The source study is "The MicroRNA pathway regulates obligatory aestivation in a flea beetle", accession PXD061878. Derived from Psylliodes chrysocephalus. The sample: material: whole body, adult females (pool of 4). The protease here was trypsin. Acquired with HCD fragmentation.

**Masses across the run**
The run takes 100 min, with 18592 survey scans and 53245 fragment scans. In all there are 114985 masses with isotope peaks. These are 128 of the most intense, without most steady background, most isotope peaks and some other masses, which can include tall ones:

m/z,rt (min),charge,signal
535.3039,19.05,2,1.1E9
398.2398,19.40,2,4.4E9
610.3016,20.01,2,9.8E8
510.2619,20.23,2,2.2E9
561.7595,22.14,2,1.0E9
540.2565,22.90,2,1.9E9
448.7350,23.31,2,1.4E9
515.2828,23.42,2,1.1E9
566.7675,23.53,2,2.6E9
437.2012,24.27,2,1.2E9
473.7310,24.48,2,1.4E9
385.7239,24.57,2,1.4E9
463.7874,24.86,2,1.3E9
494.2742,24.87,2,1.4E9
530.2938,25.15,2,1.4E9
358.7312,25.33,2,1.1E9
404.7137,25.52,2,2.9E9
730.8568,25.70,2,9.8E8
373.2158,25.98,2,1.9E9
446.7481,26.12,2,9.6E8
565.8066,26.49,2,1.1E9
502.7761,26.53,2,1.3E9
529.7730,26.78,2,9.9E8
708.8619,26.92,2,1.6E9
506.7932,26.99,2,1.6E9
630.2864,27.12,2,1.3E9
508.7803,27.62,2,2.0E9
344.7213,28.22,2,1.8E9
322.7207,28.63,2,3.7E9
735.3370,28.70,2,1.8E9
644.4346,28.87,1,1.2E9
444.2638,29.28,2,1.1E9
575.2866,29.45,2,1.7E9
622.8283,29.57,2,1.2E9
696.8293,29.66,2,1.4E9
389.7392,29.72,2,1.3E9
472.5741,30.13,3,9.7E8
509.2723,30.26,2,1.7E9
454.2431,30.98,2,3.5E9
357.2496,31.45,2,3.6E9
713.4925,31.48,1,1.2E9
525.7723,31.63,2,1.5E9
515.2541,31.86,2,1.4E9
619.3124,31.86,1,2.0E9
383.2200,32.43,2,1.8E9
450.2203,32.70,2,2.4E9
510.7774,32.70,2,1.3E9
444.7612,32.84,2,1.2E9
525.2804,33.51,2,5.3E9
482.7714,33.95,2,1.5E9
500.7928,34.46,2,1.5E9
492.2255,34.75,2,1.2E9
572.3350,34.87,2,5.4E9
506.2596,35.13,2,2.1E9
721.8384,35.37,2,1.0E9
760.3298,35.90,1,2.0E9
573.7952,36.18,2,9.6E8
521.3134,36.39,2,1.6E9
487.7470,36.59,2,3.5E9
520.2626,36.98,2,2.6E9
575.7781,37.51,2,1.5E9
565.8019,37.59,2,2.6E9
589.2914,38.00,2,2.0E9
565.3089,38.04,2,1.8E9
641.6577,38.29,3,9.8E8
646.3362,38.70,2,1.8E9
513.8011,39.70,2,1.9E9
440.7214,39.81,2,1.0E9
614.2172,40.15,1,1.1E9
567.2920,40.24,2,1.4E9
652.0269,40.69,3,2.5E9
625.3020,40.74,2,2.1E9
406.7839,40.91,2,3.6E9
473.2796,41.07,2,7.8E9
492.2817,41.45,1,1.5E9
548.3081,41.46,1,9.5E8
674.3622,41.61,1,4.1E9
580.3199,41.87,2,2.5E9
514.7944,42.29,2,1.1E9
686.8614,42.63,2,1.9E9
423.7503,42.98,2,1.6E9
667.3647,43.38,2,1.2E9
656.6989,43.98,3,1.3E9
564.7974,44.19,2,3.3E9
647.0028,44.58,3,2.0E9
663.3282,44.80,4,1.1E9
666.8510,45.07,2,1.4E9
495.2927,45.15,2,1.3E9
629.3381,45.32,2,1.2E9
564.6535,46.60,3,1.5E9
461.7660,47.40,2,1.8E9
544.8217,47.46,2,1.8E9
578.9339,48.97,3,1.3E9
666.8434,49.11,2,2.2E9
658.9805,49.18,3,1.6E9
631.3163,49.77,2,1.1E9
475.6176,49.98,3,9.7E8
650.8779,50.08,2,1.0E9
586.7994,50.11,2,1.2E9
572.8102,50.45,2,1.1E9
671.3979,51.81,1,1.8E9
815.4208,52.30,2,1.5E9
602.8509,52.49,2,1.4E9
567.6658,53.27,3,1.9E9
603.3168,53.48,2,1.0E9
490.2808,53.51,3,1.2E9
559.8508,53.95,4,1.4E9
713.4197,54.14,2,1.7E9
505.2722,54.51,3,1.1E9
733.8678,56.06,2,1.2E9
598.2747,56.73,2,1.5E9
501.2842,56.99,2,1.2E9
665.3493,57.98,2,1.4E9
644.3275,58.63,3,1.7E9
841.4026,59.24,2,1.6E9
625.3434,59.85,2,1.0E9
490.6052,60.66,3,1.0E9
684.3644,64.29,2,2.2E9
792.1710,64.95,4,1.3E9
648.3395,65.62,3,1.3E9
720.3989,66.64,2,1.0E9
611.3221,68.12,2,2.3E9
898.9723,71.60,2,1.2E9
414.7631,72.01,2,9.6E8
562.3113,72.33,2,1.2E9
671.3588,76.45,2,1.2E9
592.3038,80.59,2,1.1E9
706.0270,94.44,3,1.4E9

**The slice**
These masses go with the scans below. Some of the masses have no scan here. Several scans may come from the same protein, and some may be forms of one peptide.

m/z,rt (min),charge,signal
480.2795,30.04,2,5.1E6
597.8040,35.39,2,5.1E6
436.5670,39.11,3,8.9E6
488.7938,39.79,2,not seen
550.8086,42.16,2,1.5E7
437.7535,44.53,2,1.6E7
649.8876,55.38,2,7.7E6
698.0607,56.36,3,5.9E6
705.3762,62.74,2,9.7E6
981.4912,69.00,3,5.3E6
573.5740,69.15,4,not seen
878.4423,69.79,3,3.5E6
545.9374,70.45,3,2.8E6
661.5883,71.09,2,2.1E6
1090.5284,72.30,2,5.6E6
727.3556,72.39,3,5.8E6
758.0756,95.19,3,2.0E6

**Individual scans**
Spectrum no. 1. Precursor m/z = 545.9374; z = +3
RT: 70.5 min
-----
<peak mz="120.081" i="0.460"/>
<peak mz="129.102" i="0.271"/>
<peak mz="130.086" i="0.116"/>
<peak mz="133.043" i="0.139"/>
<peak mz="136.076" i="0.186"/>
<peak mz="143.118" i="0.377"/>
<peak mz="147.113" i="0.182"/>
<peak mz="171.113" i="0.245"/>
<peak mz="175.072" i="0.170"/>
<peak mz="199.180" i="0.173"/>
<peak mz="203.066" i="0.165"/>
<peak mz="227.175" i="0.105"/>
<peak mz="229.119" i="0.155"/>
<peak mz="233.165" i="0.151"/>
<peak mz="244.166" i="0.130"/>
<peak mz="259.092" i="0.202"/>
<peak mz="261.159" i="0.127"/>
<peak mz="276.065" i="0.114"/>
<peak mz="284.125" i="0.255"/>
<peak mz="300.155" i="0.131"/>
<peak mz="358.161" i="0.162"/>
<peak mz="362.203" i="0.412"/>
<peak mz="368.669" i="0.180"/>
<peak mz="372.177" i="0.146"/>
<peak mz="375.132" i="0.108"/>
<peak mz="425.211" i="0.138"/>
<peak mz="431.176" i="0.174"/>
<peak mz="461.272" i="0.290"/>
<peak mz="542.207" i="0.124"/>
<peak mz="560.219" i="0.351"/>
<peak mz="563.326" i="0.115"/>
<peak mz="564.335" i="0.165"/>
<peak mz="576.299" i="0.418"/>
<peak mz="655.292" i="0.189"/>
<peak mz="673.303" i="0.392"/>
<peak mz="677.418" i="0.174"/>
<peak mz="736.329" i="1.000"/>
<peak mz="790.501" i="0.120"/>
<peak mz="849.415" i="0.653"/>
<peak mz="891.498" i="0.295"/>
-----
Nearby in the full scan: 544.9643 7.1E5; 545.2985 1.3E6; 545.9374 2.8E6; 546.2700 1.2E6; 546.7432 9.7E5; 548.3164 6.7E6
Candidate: DSVEELILC[Carbamidomethyl]DVSQK at M+1
Estimated confidence: 99%
Alternatives: n/a
Peaks accounted for: y1 = 147.113, y3 = 362.203, y4 = 461.272, y5 = 576.299, y6 = 736.329, y6²⁺ = 368.669, y7 = 849.415, y7²⁺ = 425.211, b2 = 203.066, b4 = 431.176, b5 = 560.219, b6 = 673.303, y1-H2O = 129.102, y1-NH3 = 130.086, b3-H2O = 284.125, b5-H2O = 542.207, b6-H2O = 655.292, a2 = 175.072, internal LI-CO = 199.180, internal LI = 227.175, internal VE = 229.119, internal EE = 259.092, internal C[Carbamidomethyl]D = 276.065, internal VEE = 358.161, internal EEL = 372.177, internal C[Carbamidomethyl]DV = 375.132, immonium C(cam) = 133.043

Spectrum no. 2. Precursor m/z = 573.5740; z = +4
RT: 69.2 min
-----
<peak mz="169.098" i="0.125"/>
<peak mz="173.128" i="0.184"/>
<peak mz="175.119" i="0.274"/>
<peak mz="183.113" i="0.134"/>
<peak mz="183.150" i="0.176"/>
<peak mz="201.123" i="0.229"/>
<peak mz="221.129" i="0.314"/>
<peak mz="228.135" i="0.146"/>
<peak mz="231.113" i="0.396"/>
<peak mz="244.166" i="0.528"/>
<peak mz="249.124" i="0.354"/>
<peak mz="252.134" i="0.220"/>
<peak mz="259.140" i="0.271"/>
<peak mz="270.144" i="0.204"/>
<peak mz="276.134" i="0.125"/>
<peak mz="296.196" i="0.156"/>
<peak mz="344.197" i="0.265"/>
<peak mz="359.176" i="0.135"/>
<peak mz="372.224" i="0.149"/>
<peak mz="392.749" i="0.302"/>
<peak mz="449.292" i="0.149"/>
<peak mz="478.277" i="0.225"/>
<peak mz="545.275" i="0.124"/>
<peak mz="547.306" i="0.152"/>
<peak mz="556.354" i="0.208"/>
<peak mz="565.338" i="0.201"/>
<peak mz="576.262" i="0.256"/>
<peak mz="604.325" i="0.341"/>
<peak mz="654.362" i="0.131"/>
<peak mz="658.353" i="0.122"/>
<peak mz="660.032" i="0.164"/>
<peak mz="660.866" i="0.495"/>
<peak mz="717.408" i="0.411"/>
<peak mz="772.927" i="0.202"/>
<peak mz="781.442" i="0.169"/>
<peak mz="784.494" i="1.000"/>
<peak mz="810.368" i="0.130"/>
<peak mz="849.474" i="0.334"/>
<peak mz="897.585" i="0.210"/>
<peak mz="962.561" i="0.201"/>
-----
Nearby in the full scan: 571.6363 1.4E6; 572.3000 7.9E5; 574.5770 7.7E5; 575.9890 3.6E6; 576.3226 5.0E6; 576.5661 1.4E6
Candidate: VTIPATFQIINMLGWKPHPK
Estimated confidence: 99%
Alternatives: n/a
Peaks accounted for: y2 = 244.166, y4 = 478.277, y7 = 849.474, y8 = 962.561, y9²⁺ = 547.306, y10²⁺ = 604.325, y11²⁺ = 660.866, y12²⁺ = 717.408, y13²⁺ = 781.442, y17³⁺ = 660.032, b2 = 201.123, y13-NH3²⁺ = 772.927, b2-H2O = 183.113, b3-H2O = 296.196, b6-H2O = 565.338, a2 = 173.128, internal PA = 169.098, internal TF-CO = 221.129, internal IN = 228.135, internal TF-H2O = 231.113, internal TF = 249.124, internal PAT-H2O = 252.134, internal PAT = 270.144, internal FQ = 276.134, internal INM = 359.176, internal PATFQ = 545.275, internal PATFQI = 658.353

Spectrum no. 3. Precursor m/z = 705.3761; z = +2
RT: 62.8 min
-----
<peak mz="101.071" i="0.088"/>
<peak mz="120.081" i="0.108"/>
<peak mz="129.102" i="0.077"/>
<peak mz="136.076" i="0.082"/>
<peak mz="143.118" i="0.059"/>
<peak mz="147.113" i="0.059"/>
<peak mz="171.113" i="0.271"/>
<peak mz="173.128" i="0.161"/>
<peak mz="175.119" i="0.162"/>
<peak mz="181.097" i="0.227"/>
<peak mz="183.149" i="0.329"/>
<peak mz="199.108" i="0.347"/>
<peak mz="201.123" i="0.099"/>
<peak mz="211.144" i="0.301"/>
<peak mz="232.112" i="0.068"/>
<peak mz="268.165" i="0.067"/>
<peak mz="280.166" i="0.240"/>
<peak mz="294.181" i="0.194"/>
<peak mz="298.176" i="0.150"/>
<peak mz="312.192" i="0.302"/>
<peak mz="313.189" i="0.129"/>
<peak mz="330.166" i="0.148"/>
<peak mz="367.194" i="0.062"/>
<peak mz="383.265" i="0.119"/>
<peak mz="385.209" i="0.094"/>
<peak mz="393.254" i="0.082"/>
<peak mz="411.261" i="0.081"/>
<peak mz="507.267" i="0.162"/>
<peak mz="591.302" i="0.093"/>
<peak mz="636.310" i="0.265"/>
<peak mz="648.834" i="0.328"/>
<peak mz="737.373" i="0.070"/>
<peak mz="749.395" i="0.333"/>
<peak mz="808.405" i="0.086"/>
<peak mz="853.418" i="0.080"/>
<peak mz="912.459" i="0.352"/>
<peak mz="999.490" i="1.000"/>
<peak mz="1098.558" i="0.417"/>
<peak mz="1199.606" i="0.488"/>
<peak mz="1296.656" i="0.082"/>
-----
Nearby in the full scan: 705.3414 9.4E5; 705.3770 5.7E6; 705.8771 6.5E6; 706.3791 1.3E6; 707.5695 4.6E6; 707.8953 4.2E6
Candidate: LPTVSYLENAFR
Estimated confidence: 99%
Alternatives: n/a
Peaks accounted for: y1 = 175.119, y4 = 507.267, y5 = 636.310, y6 = 749.395, y7 = 912.459, y8 = 999.490, y9 = 1098.558, y10 = 1199.606, y11 = 1296.656, y11²⁺ = 648.834, b2 = 211.144, b3 = 312.192, b4 = 411.261, y10-H2O²⁺ = 591.302, b3-H2O = 294.181, b4-H2O = 393.254, a2 = 183.149, a4 = 383.265, internal PT-CO = 171.113, internal TV-CO = 173.128, internal PT-H2O = 181.097, internal PT = 199.108, internal TV = 201.123, internal PTV-H2O = 280.166, internal PTV = 298.176, internal PTVS = 385.209, immonium F = 120.081, immonium Y = 136.076

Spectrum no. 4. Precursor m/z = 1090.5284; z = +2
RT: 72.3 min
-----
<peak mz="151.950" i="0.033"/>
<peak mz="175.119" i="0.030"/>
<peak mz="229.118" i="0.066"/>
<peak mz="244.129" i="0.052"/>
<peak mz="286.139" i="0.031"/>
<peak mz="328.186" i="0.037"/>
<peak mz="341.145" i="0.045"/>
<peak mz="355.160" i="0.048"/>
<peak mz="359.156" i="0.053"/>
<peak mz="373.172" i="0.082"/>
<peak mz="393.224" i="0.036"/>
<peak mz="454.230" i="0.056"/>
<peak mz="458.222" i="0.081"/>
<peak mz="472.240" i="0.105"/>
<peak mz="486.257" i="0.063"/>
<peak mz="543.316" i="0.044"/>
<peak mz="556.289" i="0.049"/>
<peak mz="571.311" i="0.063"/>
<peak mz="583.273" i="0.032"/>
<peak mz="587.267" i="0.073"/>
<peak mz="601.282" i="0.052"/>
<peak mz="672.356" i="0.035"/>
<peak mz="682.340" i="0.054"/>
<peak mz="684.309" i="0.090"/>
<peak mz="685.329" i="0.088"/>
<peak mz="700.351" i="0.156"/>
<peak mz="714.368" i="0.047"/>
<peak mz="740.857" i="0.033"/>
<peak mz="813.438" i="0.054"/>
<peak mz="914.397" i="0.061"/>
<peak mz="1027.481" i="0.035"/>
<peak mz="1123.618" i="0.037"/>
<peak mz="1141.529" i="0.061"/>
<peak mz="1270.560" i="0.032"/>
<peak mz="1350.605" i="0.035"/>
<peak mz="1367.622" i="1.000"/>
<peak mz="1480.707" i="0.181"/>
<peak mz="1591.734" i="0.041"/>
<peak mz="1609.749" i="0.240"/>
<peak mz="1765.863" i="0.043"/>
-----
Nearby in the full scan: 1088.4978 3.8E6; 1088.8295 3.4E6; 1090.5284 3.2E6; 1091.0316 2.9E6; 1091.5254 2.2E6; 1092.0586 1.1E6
Candidate: IDVSGVELPENLNDEYFAR
Estimated confidence: 99%
Alternatives: n/a
Peaks accounted for: y1 = 175.119, y3 = 393.224, y4 = 556.289, y5 = 685.329, y7 = 914.397, y8 = 1027.481, y9 = 1141.529, y10 = 1270.560, y11 = 1367.622, y11²⁺ = 684.309, y12 = 1480.707, y12²⁺ = 740.857, y13 = 1609.749, b2 = 229.118, b3 = 328.186, b5 = 472.240, b6 = 571.311, b7 = 700.351, b8 = 813.438, y11-NH3 = 1350.605, y13-H2O = 1591.734, b5-H2O = 454.230, b7-H2O = 682.340, a6 = 543.316, a7 = 672.356, internal VSG = 244.129, internal GVE = 286.139, internal PEN = 341.145, internal DVSG = 359.156, internal SGVE = 373.172

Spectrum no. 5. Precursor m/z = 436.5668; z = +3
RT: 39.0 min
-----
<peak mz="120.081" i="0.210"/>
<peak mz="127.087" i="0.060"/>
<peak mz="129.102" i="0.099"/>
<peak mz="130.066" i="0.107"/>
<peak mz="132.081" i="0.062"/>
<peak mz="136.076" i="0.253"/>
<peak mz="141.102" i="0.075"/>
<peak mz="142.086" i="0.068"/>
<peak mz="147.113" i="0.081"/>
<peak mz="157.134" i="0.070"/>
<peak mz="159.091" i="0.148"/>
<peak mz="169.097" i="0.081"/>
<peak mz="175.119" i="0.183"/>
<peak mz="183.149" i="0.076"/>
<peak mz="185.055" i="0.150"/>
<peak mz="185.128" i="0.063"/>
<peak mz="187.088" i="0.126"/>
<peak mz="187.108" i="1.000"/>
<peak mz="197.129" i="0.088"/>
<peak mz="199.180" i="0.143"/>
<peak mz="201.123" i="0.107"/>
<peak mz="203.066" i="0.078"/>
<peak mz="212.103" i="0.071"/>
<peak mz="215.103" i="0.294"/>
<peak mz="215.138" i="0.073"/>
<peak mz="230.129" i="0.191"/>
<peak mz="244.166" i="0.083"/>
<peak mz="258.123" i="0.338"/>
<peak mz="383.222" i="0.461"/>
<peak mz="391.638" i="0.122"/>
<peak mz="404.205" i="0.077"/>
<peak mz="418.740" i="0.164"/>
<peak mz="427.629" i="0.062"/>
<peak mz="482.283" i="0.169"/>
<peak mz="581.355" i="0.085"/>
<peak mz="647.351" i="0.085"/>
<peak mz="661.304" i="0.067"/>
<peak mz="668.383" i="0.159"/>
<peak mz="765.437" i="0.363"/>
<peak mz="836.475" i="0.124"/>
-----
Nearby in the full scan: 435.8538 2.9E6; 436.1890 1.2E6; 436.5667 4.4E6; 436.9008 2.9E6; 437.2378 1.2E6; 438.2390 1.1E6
Candidate: DVAWAPSVGLHR
Estimated confidence: 99%
Alternatives: n/a
Peaks accounted for: y1 = 175.119, y4 = 482.283, y5 = 581.355, y6 = 668.383, y7 = 765.437, y7²⁺ = 383.222, y8 = 836.475, y8²⁺ = 418.740, b2 = 215.103, a2 = 187.108, internal AP-CO = 141.102, internal AP = 169.097, internal AW-CO = 230.129, internal AW = 258.123, immonium W = 159.091

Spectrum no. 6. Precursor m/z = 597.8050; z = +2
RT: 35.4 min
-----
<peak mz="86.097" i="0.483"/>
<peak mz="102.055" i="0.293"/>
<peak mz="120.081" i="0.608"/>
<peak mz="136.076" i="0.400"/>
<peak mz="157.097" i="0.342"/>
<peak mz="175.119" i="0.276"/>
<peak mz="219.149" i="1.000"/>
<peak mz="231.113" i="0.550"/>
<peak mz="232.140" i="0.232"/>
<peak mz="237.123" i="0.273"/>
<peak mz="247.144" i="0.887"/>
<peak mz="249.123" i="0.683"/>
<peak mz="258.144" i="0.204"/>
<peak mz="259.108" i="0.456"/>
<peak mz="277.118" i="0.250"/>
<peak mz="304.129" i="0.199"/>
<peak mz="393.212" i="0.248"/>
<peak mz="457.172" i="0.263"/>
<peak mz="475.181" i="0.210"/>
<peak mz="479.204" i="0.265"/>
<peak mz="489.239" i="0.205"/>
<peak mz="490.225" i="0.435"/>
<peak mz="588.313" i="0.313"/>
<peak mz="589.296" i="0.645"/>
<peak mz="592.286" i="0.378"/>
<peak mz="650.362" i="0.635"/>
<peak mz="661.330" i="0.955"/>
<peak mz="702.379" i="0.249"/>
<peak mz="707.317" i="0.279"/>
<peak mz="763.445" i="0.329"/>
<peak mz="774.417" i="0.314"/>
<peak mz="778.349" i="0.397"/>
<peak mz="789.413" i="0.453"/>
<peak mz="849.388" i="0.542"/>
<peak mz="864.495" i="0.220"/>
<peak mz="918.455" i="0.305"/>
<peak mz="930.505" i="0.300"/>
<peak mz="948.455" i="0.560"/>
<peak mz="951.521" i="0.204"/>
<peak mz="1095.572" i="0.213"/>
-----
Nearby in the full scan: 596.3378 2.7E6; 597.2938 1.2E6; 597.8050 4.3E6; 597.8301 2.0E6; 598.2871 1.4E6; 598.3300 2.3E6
Candidate: FVVAADIGC[Carbamidomethyl]SR
Estimated confidence: 90%
Alternatives: n/a
Peaks accounted for: y1 = 175.119, y4 = 479.204, y5 = 592.286, y6 = 707.317, y7 = 778.349, y8 = 849.388, y9 = 948.455, b2 = 247.144, a2 = 219.149, immonium L/I = 86.097, immonium F = 120.081

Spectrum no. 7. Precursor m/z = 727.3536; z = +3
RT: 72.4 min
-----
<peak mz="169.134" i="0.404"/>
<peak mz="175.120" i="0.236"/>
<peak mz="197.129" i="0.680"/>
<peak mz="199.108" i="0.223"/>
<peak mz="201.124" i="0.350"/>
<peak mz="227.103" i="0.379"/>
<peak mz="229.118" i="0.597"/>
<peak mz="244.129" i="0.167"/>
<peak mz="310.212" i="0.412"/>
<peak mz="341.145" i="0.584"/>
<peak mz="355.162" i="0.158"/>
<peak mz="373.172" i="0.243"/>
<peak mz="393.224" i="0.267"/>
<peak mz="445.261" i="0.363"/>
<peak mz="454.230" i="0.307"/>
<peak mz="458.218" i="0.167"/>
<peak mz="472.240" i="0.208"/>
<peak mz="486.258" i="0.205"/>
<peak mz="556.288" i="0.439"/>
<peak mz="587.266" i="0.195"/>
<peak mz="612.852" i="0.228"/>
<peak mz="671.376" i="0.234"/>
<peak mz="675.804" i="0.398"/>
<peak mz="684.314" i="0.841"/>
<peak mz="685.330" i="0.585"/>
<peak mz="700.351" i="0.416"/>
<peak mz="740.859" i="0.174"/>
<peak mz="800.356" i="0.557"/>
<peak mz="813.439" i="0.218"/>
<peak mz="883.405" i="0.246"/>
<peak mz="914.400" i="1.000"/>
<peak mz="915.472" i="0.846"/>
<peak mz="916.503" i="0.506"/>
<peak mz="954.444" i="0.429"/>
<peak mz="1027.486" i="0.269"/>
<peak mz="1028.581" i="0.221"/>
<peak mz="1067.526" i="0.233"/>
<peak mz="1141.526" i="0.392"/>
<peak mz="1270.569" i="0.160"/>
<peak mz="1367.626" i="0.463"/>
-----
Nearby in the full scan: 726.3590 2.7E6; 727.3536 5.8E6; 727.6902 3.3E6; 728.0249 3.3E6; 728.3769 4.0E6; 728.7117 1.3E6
The same neutral mass as scan 4, at another charge and at about the same time. Shared peaks include that scan's y5, y7, y8, y9, y10, y11, y11²⁺ and y12²⁺.
Candidate: IDVSGVELPENLNDEYFAR
Estimated confidence: 99%
Alternatives: n/a
Peaks accounted for: y1 = 175.120, y3 = 393.224, y4 = 556.288, y5 = 685.330, y6 = 800.356, y7 = 914.400, y8 = 1027.486, y9 = 1141.526, y10 = 1270.569, y11 = 1367.626, y11²⁺ = 684.314, y12²⁺ = 740.859, b2 = 229.118, b5 = 472.240, b7 = 700.351, b8 = 813.439, y11-NH3²⁺ = 675.804, b5-H2O = 454.230, a2 = 201.124, internal PE-CO = 199.108, internal PE = 227.103, internal VSG = 244.129, internal PEN = 341.145, internal SGVE = 373.172
Probable co-eluting peptide: SKIEQELSTVIADYDEITK (3+, m/z 728.04): y7 = 883.405, b8 = 915.472, y8 = 954.444, y9 = 1067.526

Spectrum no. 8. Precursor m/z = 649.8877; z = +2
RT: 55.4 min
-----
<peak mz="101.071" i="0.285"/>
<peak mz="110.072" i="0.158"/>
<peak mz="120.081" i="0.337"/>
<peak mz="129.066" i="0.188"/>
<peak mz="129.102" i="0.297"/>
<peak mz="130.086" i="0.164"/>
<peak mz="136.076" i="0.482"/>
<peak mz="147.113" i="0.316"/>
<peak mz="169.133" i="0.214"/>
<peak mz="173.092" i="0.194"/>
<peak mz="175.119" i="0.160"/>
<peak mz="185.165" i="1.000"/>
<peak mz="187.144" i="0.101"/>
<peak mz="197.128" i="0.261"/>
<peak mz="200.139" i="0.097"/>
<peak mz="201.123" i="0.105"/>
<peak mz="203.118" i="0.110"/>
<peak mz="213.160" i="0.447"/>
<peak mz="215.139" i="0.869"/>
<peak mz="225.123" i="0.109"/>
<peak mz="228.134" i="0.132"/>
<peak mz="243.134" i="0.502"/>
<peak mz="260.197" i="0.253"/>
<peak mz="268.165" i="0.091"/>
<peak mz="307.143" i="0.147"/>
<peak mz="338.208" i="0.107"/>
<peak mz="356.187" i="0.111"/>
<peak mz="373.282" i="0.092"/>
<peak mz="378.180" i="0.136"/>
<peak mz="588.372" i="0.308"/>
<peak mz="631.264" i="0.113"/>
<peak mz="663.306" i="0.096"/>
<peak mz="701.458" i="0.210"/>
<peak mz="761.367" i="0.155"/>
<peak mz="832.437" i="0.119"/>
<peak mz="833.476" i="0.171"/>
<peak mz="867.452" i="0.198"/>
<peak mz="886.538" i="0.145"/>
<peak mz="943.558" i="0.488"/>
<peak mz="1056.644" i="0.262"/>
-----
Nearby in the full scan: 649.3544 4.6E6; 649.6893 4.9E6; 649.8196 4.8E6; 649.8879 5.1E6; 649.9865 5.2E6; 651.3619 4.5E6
Candidate: EILGGQLGSAILK
Estimated confidence: 99%
Alternatives: n/a
Peaks accounted for: y1 = 147.113, y2 = 260.197, y3 = 373.282, y6 = 588.372, y7 = 701.458, y9 = 886.538, y10 = 943.558, y11 = 1056.644, b2 = 243.134, y1-H2O = 129.102, y1-NH3 = 130.086, b2-H2O = 225.123, b3-H2O = 338.208, a2 = 215.139, internal LGG = 228.134, immonium Q = 101.071

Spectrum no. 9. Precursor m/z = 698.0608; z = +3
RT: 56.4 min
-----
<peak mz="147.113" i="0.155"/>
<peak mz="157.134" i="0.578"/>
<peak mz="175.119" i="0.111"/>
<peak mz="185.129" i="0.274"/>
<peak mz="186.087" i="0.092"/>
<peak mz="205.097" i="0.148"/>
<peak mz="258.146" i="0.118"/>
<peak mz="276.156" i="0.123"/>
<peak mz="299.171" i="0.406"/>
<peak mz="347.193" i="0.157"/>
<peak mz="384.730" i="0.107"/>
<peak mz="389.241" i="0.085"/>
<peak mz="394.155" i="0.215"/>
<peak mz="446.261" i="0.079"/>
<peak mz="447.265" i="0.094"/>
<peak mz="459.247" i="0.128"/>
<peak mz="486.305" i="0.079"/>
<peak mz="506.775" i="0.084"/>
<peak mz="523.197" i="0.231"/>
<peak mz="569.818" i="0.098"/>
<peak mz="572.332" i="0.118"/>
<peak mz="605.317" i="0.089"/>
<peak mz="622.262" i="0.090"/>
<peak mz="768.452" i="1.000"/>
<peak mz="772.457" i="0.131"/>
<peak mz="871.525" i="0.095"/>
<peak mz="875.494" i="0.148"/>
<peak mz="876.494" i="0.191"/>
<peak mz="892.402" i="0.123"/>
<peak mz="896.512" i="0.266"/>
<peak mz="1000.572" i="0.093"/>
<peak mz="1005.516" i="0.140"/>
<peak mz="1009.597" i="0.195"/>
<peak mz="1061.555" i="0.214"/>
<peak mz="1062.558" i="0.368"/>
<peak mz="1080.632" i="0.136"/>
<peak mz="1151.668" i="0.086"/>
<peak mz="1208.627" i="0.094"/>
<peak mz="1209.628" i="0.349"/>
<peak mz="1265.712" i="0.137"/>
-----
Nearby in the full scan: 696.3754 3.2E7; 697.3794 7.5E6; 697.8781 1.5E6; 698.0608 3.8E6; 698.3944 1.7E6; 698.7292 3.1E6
Candidate: LGQVSGVSVNAALQPVIFHR
Estimated confidence: 99%
Alternatives: n/a
Peaks accounted for: y1 = 175.119, y3 = 459.247, y4 = 572.332, y6 = 768.452, y6²⁺ = 384.730, y7 = 896.512, y8 = 1009.597, y9 = 1080.632, y10 = 1151.668, y11 = 1265.712, b3 = 299.171

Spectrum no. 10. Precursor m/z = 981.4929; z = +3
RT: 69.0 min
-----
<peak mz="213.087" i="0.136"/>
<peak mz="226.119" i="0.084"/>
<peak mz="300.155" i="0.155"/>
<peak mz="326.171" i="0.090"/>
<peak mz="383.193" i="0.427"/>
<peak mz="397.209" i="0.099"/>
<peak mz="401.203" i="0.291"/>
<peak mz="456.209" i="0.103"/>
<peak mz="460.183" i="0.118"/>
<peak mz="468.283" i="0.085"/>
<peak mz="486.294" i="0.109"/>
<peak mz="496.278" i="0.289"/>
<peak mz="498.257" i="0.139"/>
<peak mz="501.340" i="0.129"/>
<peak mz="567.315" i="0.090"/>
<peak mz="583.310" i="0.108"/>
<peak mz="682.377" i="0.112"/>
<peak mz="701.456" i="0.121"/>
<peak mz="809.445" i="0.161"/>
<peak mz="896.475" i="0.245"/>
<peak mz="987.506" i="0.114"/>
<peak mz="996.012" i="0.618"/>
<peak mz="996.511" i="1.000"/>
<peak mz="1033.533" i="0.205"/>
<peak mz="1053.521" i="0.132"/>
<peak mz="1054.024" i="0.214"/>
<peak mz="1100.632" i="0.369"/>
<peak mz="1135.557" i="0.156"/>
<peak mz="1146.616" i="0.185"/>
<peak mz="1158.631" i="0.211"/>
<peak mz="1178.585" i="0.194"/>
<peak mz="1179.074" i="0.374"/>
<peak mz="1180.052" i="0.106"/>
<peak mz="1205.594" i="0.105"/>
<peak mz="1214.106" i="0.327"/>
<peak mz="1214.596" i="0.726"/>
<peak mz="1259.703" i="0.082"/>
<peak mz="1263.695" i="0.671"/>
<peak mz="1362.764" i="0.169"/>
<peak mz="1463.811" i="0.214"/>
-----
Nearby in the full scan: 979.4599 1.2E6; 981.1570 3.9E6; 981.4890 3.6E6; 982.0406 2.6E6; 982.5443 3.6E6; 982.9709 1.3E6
Candidate: GLETIASYDPQTEEFILHSPTITSYK at M+2
Estimated confidence: 95%
Alternatives: n/a
Peaks accounted for: y3 = 397.209, y4 = 498.257, y7 = 809.445, y8 = 896.475, y9 = 1033.533, y10 = 1146.616, y11 = 1259.703, y17²⁺ = 996.012, y18²⁺ = 1053.521, b3 = 300.155, b4 = 401.203, y17-NH3²⁺ = 987.506, b4-H2O = 383.193, b5-H2O = 496.278, b6-H2O = 567.315, internal DP = 213.087, internal PQ = 226.119, internal PQTE = 456.209, y17²⁺ 13C = 996.511, y18²⁺ 13C = 1054.024

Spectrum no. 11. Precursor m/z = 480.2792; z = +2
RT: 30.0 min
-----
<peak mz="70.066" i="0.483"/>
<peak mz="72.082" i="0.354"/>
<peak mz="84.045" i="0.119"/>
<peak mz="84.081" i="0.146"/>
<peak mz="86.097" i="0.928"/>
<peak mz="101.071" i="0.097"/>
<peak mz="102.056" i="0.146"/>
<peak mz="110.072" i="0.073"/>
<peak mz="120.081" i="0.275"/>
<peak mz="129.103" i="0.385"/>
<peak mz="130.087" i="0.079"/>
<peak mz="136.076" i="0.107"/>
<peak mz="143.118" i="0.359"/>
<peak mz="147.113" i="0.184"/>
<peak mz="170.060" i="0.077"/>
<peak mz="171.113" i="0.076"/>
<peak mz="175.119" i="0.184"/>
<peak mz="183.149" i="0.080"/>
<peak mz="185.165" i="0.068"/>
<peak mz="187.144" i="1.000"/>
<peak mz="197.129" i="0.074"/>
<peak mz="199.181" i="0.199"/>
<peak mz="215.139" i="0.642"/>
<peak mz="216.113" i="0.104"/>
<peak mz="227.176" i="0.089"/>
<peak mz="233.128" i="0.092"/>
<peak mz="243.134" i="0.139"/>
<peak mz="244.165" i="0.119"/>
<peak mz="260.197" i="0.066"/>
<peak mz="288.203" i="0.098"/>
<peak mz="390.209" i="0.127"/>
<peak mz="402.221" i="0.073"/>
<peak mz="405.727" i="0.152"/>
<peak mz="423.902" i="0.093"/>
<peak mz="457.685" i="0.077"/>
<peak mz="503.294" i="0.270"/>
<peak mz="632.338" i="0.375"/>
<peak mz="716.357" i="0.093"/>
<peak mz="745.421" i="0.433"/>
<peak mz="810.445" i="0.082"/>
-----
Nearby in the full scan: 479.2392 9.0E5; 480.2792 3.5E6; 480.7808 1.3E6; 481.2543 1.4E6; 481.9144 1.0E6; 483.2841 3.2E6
Candidate: TLIELSQR
Estimated confidence: 99%
Alternatives: n/a
Peaks accounted for: y1 = 175.119, y3 = 390.209, y4 = 503.294, y5 = 632.338, y6 = 745.421, b2 = 215.139, b2-H2O = 197.129, a2 = 187.144, internal LI-CO = 199.181, internal LI = 227.176, internal IE = 243.134, immonium E-H2O = 84.045, immonium L/I = 86.097, immonium Q = 101.071, immonium E = 102.056

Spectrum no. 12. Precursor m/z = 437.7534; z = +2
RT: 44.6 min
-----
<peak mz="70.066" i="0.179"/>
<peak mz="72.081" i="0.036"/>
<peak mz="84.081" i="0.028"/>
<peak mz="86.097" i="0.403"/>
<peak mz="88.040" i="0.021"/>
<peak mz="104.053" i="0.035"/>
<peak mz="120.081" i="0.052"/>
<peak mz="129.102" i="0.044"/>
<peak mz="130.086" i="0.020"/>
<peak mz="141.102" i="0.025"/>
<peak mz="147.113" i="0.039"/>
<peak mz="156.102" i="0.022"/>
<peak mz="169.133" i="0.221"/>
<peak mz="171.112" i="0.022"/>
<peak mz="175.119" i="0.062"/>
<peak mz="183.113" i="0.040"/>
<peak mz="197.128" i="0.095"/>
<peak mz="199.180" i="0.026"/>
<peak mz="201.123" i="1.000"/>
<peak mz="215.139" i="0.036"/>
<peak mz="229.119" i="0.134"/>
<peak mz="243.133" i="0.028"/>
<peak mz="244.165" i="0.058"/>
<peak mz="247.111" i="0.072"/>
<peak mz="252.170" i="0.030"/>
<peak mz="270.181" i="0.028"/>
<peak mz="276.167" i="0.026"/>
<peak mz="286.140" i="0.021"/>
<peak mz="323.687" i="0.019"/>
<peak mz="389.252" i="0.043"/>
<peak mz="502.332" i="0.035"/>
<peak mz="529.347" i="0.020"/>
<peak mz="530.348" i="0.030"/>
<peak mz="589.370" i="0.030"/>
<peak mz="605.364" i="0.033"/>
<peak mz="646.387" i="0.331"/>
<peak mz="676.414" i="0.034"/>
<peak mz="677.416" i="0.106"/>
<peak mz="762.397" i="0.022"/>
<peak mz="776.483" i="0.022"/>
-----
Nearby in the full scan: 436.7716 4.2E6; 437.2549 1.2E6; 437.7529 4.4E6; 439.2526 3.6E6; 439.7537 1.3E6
Candidate: DIGSLLTR
Estimated confidence: 99%
Alternatives: n/a
Peaks accounted for: y1 = 175.119, y2 = 276.167, y3 = 389.252, y4 = 502.332, y5 = 589.370, y6 = 646.387, b2 = 229.119, b3 = 286.140, a1 = 88.040, a2 = 201.123, internal IG = 171.112, internal LT-H2O = 197.128, internal LT = 215.139, immonium L/I = 86.097

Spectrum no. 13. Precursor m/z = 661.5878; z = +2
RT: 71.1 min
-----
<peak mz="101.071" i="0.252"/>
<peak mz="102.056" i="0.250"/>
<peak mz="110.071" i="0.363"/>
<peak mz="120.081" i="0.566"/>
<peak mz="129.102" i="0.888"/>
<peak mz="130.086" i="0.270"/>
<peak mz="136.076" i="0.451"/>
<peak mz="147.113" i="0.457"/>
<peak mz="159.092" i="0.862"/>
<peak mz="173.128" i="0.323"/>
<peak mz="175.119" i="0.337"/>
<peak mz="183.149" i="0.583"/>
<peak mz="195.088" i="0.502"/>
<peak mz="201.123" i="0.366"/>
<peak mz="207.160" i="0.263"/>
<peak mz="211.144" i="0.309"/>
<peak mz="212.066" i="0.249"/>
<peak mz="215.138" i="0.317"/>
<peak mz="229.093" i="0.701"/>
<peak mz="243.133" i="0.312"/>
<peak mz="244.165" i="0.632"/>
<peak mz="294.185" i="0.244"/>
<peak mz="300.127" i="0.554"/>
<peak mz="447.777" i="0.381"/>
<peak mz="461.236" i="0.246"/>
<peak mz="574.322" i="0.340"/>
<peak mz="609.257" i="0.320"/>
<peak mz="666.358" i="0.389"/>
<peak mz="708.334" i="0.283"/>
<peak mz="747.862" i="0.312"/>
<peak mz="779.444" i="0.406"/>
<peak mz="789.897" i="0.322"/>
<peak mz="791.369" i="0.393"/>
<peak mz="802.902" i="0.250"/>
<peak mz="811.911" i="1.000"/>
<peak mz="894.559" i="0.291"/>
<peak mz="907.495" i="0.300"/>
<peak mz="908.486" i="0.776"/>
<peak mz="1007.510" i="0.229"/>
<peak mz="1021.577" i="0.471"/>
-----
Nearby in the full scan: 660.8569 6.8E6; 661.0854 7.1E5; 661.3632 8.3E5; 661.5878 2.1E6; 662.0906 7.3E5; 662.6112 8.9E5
Candidate: no reliable match

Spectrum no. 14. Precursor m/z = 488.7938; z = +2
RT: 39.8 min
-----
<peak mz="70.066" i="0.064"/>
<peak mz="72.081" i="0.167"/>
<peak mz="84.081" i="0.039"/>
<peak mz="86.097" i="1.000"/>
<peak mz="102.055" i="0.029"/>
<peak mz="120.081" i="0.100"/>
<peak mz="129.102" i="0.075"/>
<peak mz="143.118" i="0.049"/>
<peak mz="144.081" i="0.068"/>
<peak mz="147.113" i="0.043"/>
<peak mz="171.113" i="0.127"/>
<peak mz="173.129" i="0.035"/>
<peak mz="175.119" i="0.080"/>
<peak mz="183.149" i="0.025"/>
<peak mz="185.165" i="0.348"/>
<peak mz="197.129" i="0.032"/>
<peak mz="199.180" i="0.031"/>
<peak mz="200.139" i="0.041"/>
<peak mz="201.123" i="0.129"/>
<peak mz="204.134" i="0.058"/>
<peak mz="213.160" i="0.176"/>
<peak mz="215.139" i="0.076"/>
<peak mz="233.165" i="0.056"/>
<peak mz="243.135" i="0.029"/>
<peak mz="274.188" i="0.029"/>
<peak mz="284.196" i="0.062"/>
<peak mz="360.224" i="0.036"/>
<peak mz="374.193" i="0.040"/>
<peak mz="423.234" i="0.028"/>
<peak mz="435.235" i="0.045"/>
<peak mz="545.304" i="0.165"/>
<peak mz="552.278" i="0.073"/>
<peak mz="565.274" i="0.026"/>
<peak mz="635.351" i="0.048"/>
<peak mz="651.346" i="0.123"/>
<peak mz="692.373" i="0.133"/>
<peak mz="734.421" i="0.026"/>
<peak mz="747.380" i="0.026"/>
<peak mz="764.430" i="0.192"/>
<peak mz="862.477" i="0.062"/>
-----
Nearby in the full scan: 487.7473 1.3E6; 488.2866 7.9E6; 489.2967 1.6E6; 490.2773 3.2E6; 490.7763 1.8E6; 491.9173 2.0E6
Candidate: VIIVETFR
Estimated confidence: 99%
Alternatives: n/a
Peaks accounted for: y1 = 175.119, y3 = 423.234, y4 = 552.278, y5 = 651.346, y6 = 764.430, b2 = 213.160, a2 = 185.165, immonium V = 72.081, immonium L/I = 86.097, immonium E = 102.055, immonium F = 120.081

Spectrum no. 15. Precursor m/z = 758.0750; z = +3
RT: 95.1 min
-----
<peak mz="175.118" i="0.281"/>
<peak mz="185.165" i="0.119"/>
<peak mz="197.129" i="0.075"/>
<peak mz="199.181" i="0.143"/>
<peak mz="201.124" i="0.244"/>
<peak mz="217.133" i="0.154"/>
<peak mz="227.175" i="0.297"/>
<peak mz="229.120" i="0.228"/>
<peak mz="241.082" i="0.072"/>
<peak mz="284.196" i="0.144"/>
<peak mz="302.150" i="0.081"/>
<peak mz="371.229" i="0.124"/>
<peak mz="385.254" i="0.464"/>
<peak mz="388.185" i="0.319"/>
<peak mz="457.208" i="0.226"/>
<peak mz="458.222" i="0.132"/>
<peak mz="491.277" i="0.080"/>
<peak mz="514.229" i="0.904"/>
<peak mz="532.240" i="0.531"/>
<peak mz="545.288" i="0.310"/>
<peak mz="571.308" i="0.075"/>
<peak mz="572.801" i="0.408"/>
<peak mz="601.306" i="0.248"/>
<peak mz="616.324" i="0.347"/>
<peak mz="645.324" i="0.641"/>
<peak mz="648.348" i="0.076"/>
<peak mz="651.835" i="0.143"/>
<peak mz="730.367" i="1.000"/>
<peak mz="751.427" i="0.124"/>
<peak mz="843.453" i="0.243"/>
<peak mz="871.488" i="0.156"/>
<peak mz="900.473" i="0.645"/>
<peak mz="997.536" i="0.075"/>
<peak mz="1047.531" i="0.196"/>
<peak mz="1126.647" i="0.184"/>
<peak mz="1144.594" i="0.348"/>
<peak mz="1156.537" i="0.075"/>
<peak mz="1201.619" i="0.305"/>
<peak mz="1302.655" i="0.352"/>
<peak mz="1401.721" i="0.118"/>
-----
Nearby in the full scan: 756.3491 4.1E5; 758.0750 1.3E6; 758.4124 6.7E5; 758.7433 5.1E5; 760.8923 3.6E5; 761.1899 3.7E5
Candidate: [Gln->pyro-Glu]-QLYSGLLLVTGPFGINAC[Carbamidomethyl]PIR
Estimated confidence: 99%
Alternatives: n/a
Peaks accounted for: y1 = 175.118, y3 = 385.254, y4 = 545.288, y5 = 616.324, y6 = 730.367, y7 = 843.453, y8 = 900.473, y9 = 1047.531, y10 = 1144.594, y10²⁺ = 572.801, y11 = 1201.619, y11²⁺ = 601.306, y12 = 1302.655, y12²⁺ = 651.835, y13 = 1401.721, b3 = 388.185, b5 = 532.240, b6 = 645.324, b8 = 871.488, b4-H2O = 457.208, b5-H2O = 514.229, a2 = 197.129, internal LL-CO = 199.181, internal VT = 201.124, internal LL = 227.175, internal GLL = 284.196, internal GPF = 302.150, internal SGLL = 371.229

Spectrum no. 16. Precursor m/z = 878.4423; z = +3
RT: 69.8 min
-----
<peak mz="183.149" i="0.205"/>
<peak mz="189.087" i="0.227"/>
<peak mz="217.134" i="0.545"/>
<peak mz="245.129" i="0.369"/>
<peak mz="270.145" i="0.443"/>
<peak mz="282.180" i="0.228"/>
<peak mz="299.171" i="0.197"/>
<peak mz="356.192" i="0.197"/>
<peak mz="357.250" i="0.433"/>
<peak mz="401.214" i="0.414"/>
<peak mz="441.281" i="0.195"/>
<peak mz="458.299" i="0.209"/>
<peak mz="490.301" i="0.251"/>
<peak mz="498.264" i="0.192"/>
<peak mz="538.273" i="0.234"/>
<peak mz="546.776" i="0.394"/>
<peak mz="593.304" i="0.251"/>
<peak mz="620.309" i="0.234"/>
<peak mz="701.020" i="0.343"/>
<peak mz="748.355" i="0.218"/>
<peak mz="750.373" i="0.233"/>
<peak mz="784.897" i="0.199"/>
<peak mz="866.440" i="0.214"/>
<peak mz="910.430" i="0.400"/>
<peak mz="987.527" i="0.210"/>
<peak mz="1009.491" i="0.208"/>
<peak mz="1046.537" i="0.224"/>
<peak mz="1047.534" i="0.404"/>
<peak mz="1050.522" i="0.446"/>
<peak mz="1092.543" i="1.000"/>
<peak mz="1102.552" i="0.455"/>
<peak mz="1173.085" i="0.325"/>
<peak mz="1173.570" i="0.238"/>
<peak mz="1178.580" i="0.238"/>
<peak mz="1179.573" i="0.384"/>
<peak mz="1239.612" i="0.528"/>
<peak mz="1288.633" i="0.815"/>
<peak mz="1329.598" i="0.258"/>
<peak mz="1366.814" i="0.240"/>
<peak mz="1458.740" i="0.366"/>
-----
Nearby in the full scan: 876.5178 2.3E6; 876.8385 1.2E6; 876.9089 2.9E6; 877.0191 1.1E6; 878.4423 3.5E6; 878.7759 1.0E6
Candidate: TSVPFPLASYETVFPESIQHPER at M+2
Estimated confidence: 90%
Alternatives: n/a
Peaks accounted for: y3 = 401.214, y4 = 538.273, y7 = 866.440, y9 = 1092.543, y9²⁺ = 546.776, y10 = 1239.612, y10²⁺ = 620.309, y18²⁺ = 1050.522, b2 = 189.087, b3-H2O = 270.145, internal PLA = 282.180

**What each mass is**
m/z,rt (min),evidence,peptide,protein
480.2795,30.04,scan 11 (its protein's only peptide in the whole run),TLIELSQR,Protein lingerer (A0A9P0CK26) (rests on one peptide)
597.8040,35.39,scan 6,FVVAADIGC[Carbamidomethyl]SR,"Arginine-hydroxylase NDUFAF5, mitochondrial (A0A9P0GI34)"
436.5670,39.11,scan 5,DVAWAPSVGLHR,Protein SEC13 homolog (A0A9P0G2V7)
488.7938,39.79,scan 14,VIIVETFR,Acyl-coenzyme A oxidase (A0A9P0G630)
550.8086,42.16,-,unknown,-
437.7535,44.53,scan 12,DIGSLLTR,"Arginine-hydroxylase NDUFAF5, mitochondrial (A0A9P0GI34)"
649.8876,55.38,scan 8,EILGGQLGSAILK,Acyl-coenzyme A oxidase (A0A9P0G630)
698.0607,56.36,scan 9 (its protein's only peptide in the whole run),LGQVSGVSVNAALQPVIFHR,peptidylamidoglycolate lyase (A0A9P0DDQ7) (rests on one peptide)
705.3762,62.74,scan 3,LPTVSYLENAFR,Acyl-coenzyme A oxidase (A0A9P0G630)
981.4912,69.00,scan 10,GLETIASYDPQTEEFILHSPTITSYK at M+2,Acyl-coenzyme A oxidase (A0A9P0G630)
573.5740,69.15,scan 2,VTIPATFQIINMLGWKPHPK,"Arginine-hydroxylase NDUFAF5, mitochondrial (A0A9P0GI34)"
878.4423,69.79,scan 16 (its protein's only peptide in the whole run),TSVPFPLASYETVFPESIQHPER at M+2,"Acyl-CoA synthetase short-chain family member 3, mitochondrial (A0A9P0DCD3) (rests on one peptide)"
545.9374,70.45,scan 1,DSVEELILC[Carbamidomethyl]DVSQK at M+1,"Arginine-hydroxylase NDUFAF5, mitochondrial (A0A9P0GI34)"
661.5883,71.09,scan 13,unknown,-
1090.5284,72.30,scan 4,IDVSGVELPENLNDEYFAR,60S ribosomal protein L6 (A0A9P0D5C6)
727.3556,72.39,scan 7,IDVSGVELPENLNDEYFAR,60S ribosomal protein L6 (A0A9P0D5C6)
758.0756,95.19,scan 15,[Gln->pyro-Glu]-QLYSGLLLVTGPFGINAC[Carbamidomethyl]PIR,60S ribosomal protein L6 (A0A9P0D5C6)

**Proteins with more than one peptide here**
- Scans 1, 2, 6 and 12: 4 peptides of Arginine-hydroxylase NDUFAF5, mitochondrial (PSYICH_LOCUS14693, A0A9P0GI34). These scans cover residues 90-100, 110-123, 225-232 and 301-320 of its 358 residues.
- Scans 3, 8, 10 and 14: 4 peptides of Acyl-coenzyme A oxidase (PSYICH_LOCUS4489, A0A9P0G630). These scans cover residues 100-112, 166-191, 465-476 and 538-545 of its 670 residues.
- Scans 4, 7 and 15: 2 peptides of 60S ribosomal protein L6 (PSYICH_LOCUS9809, A0A9P0D5C6). These scans cover residues 139-159 and 173-191 of its 263 residues.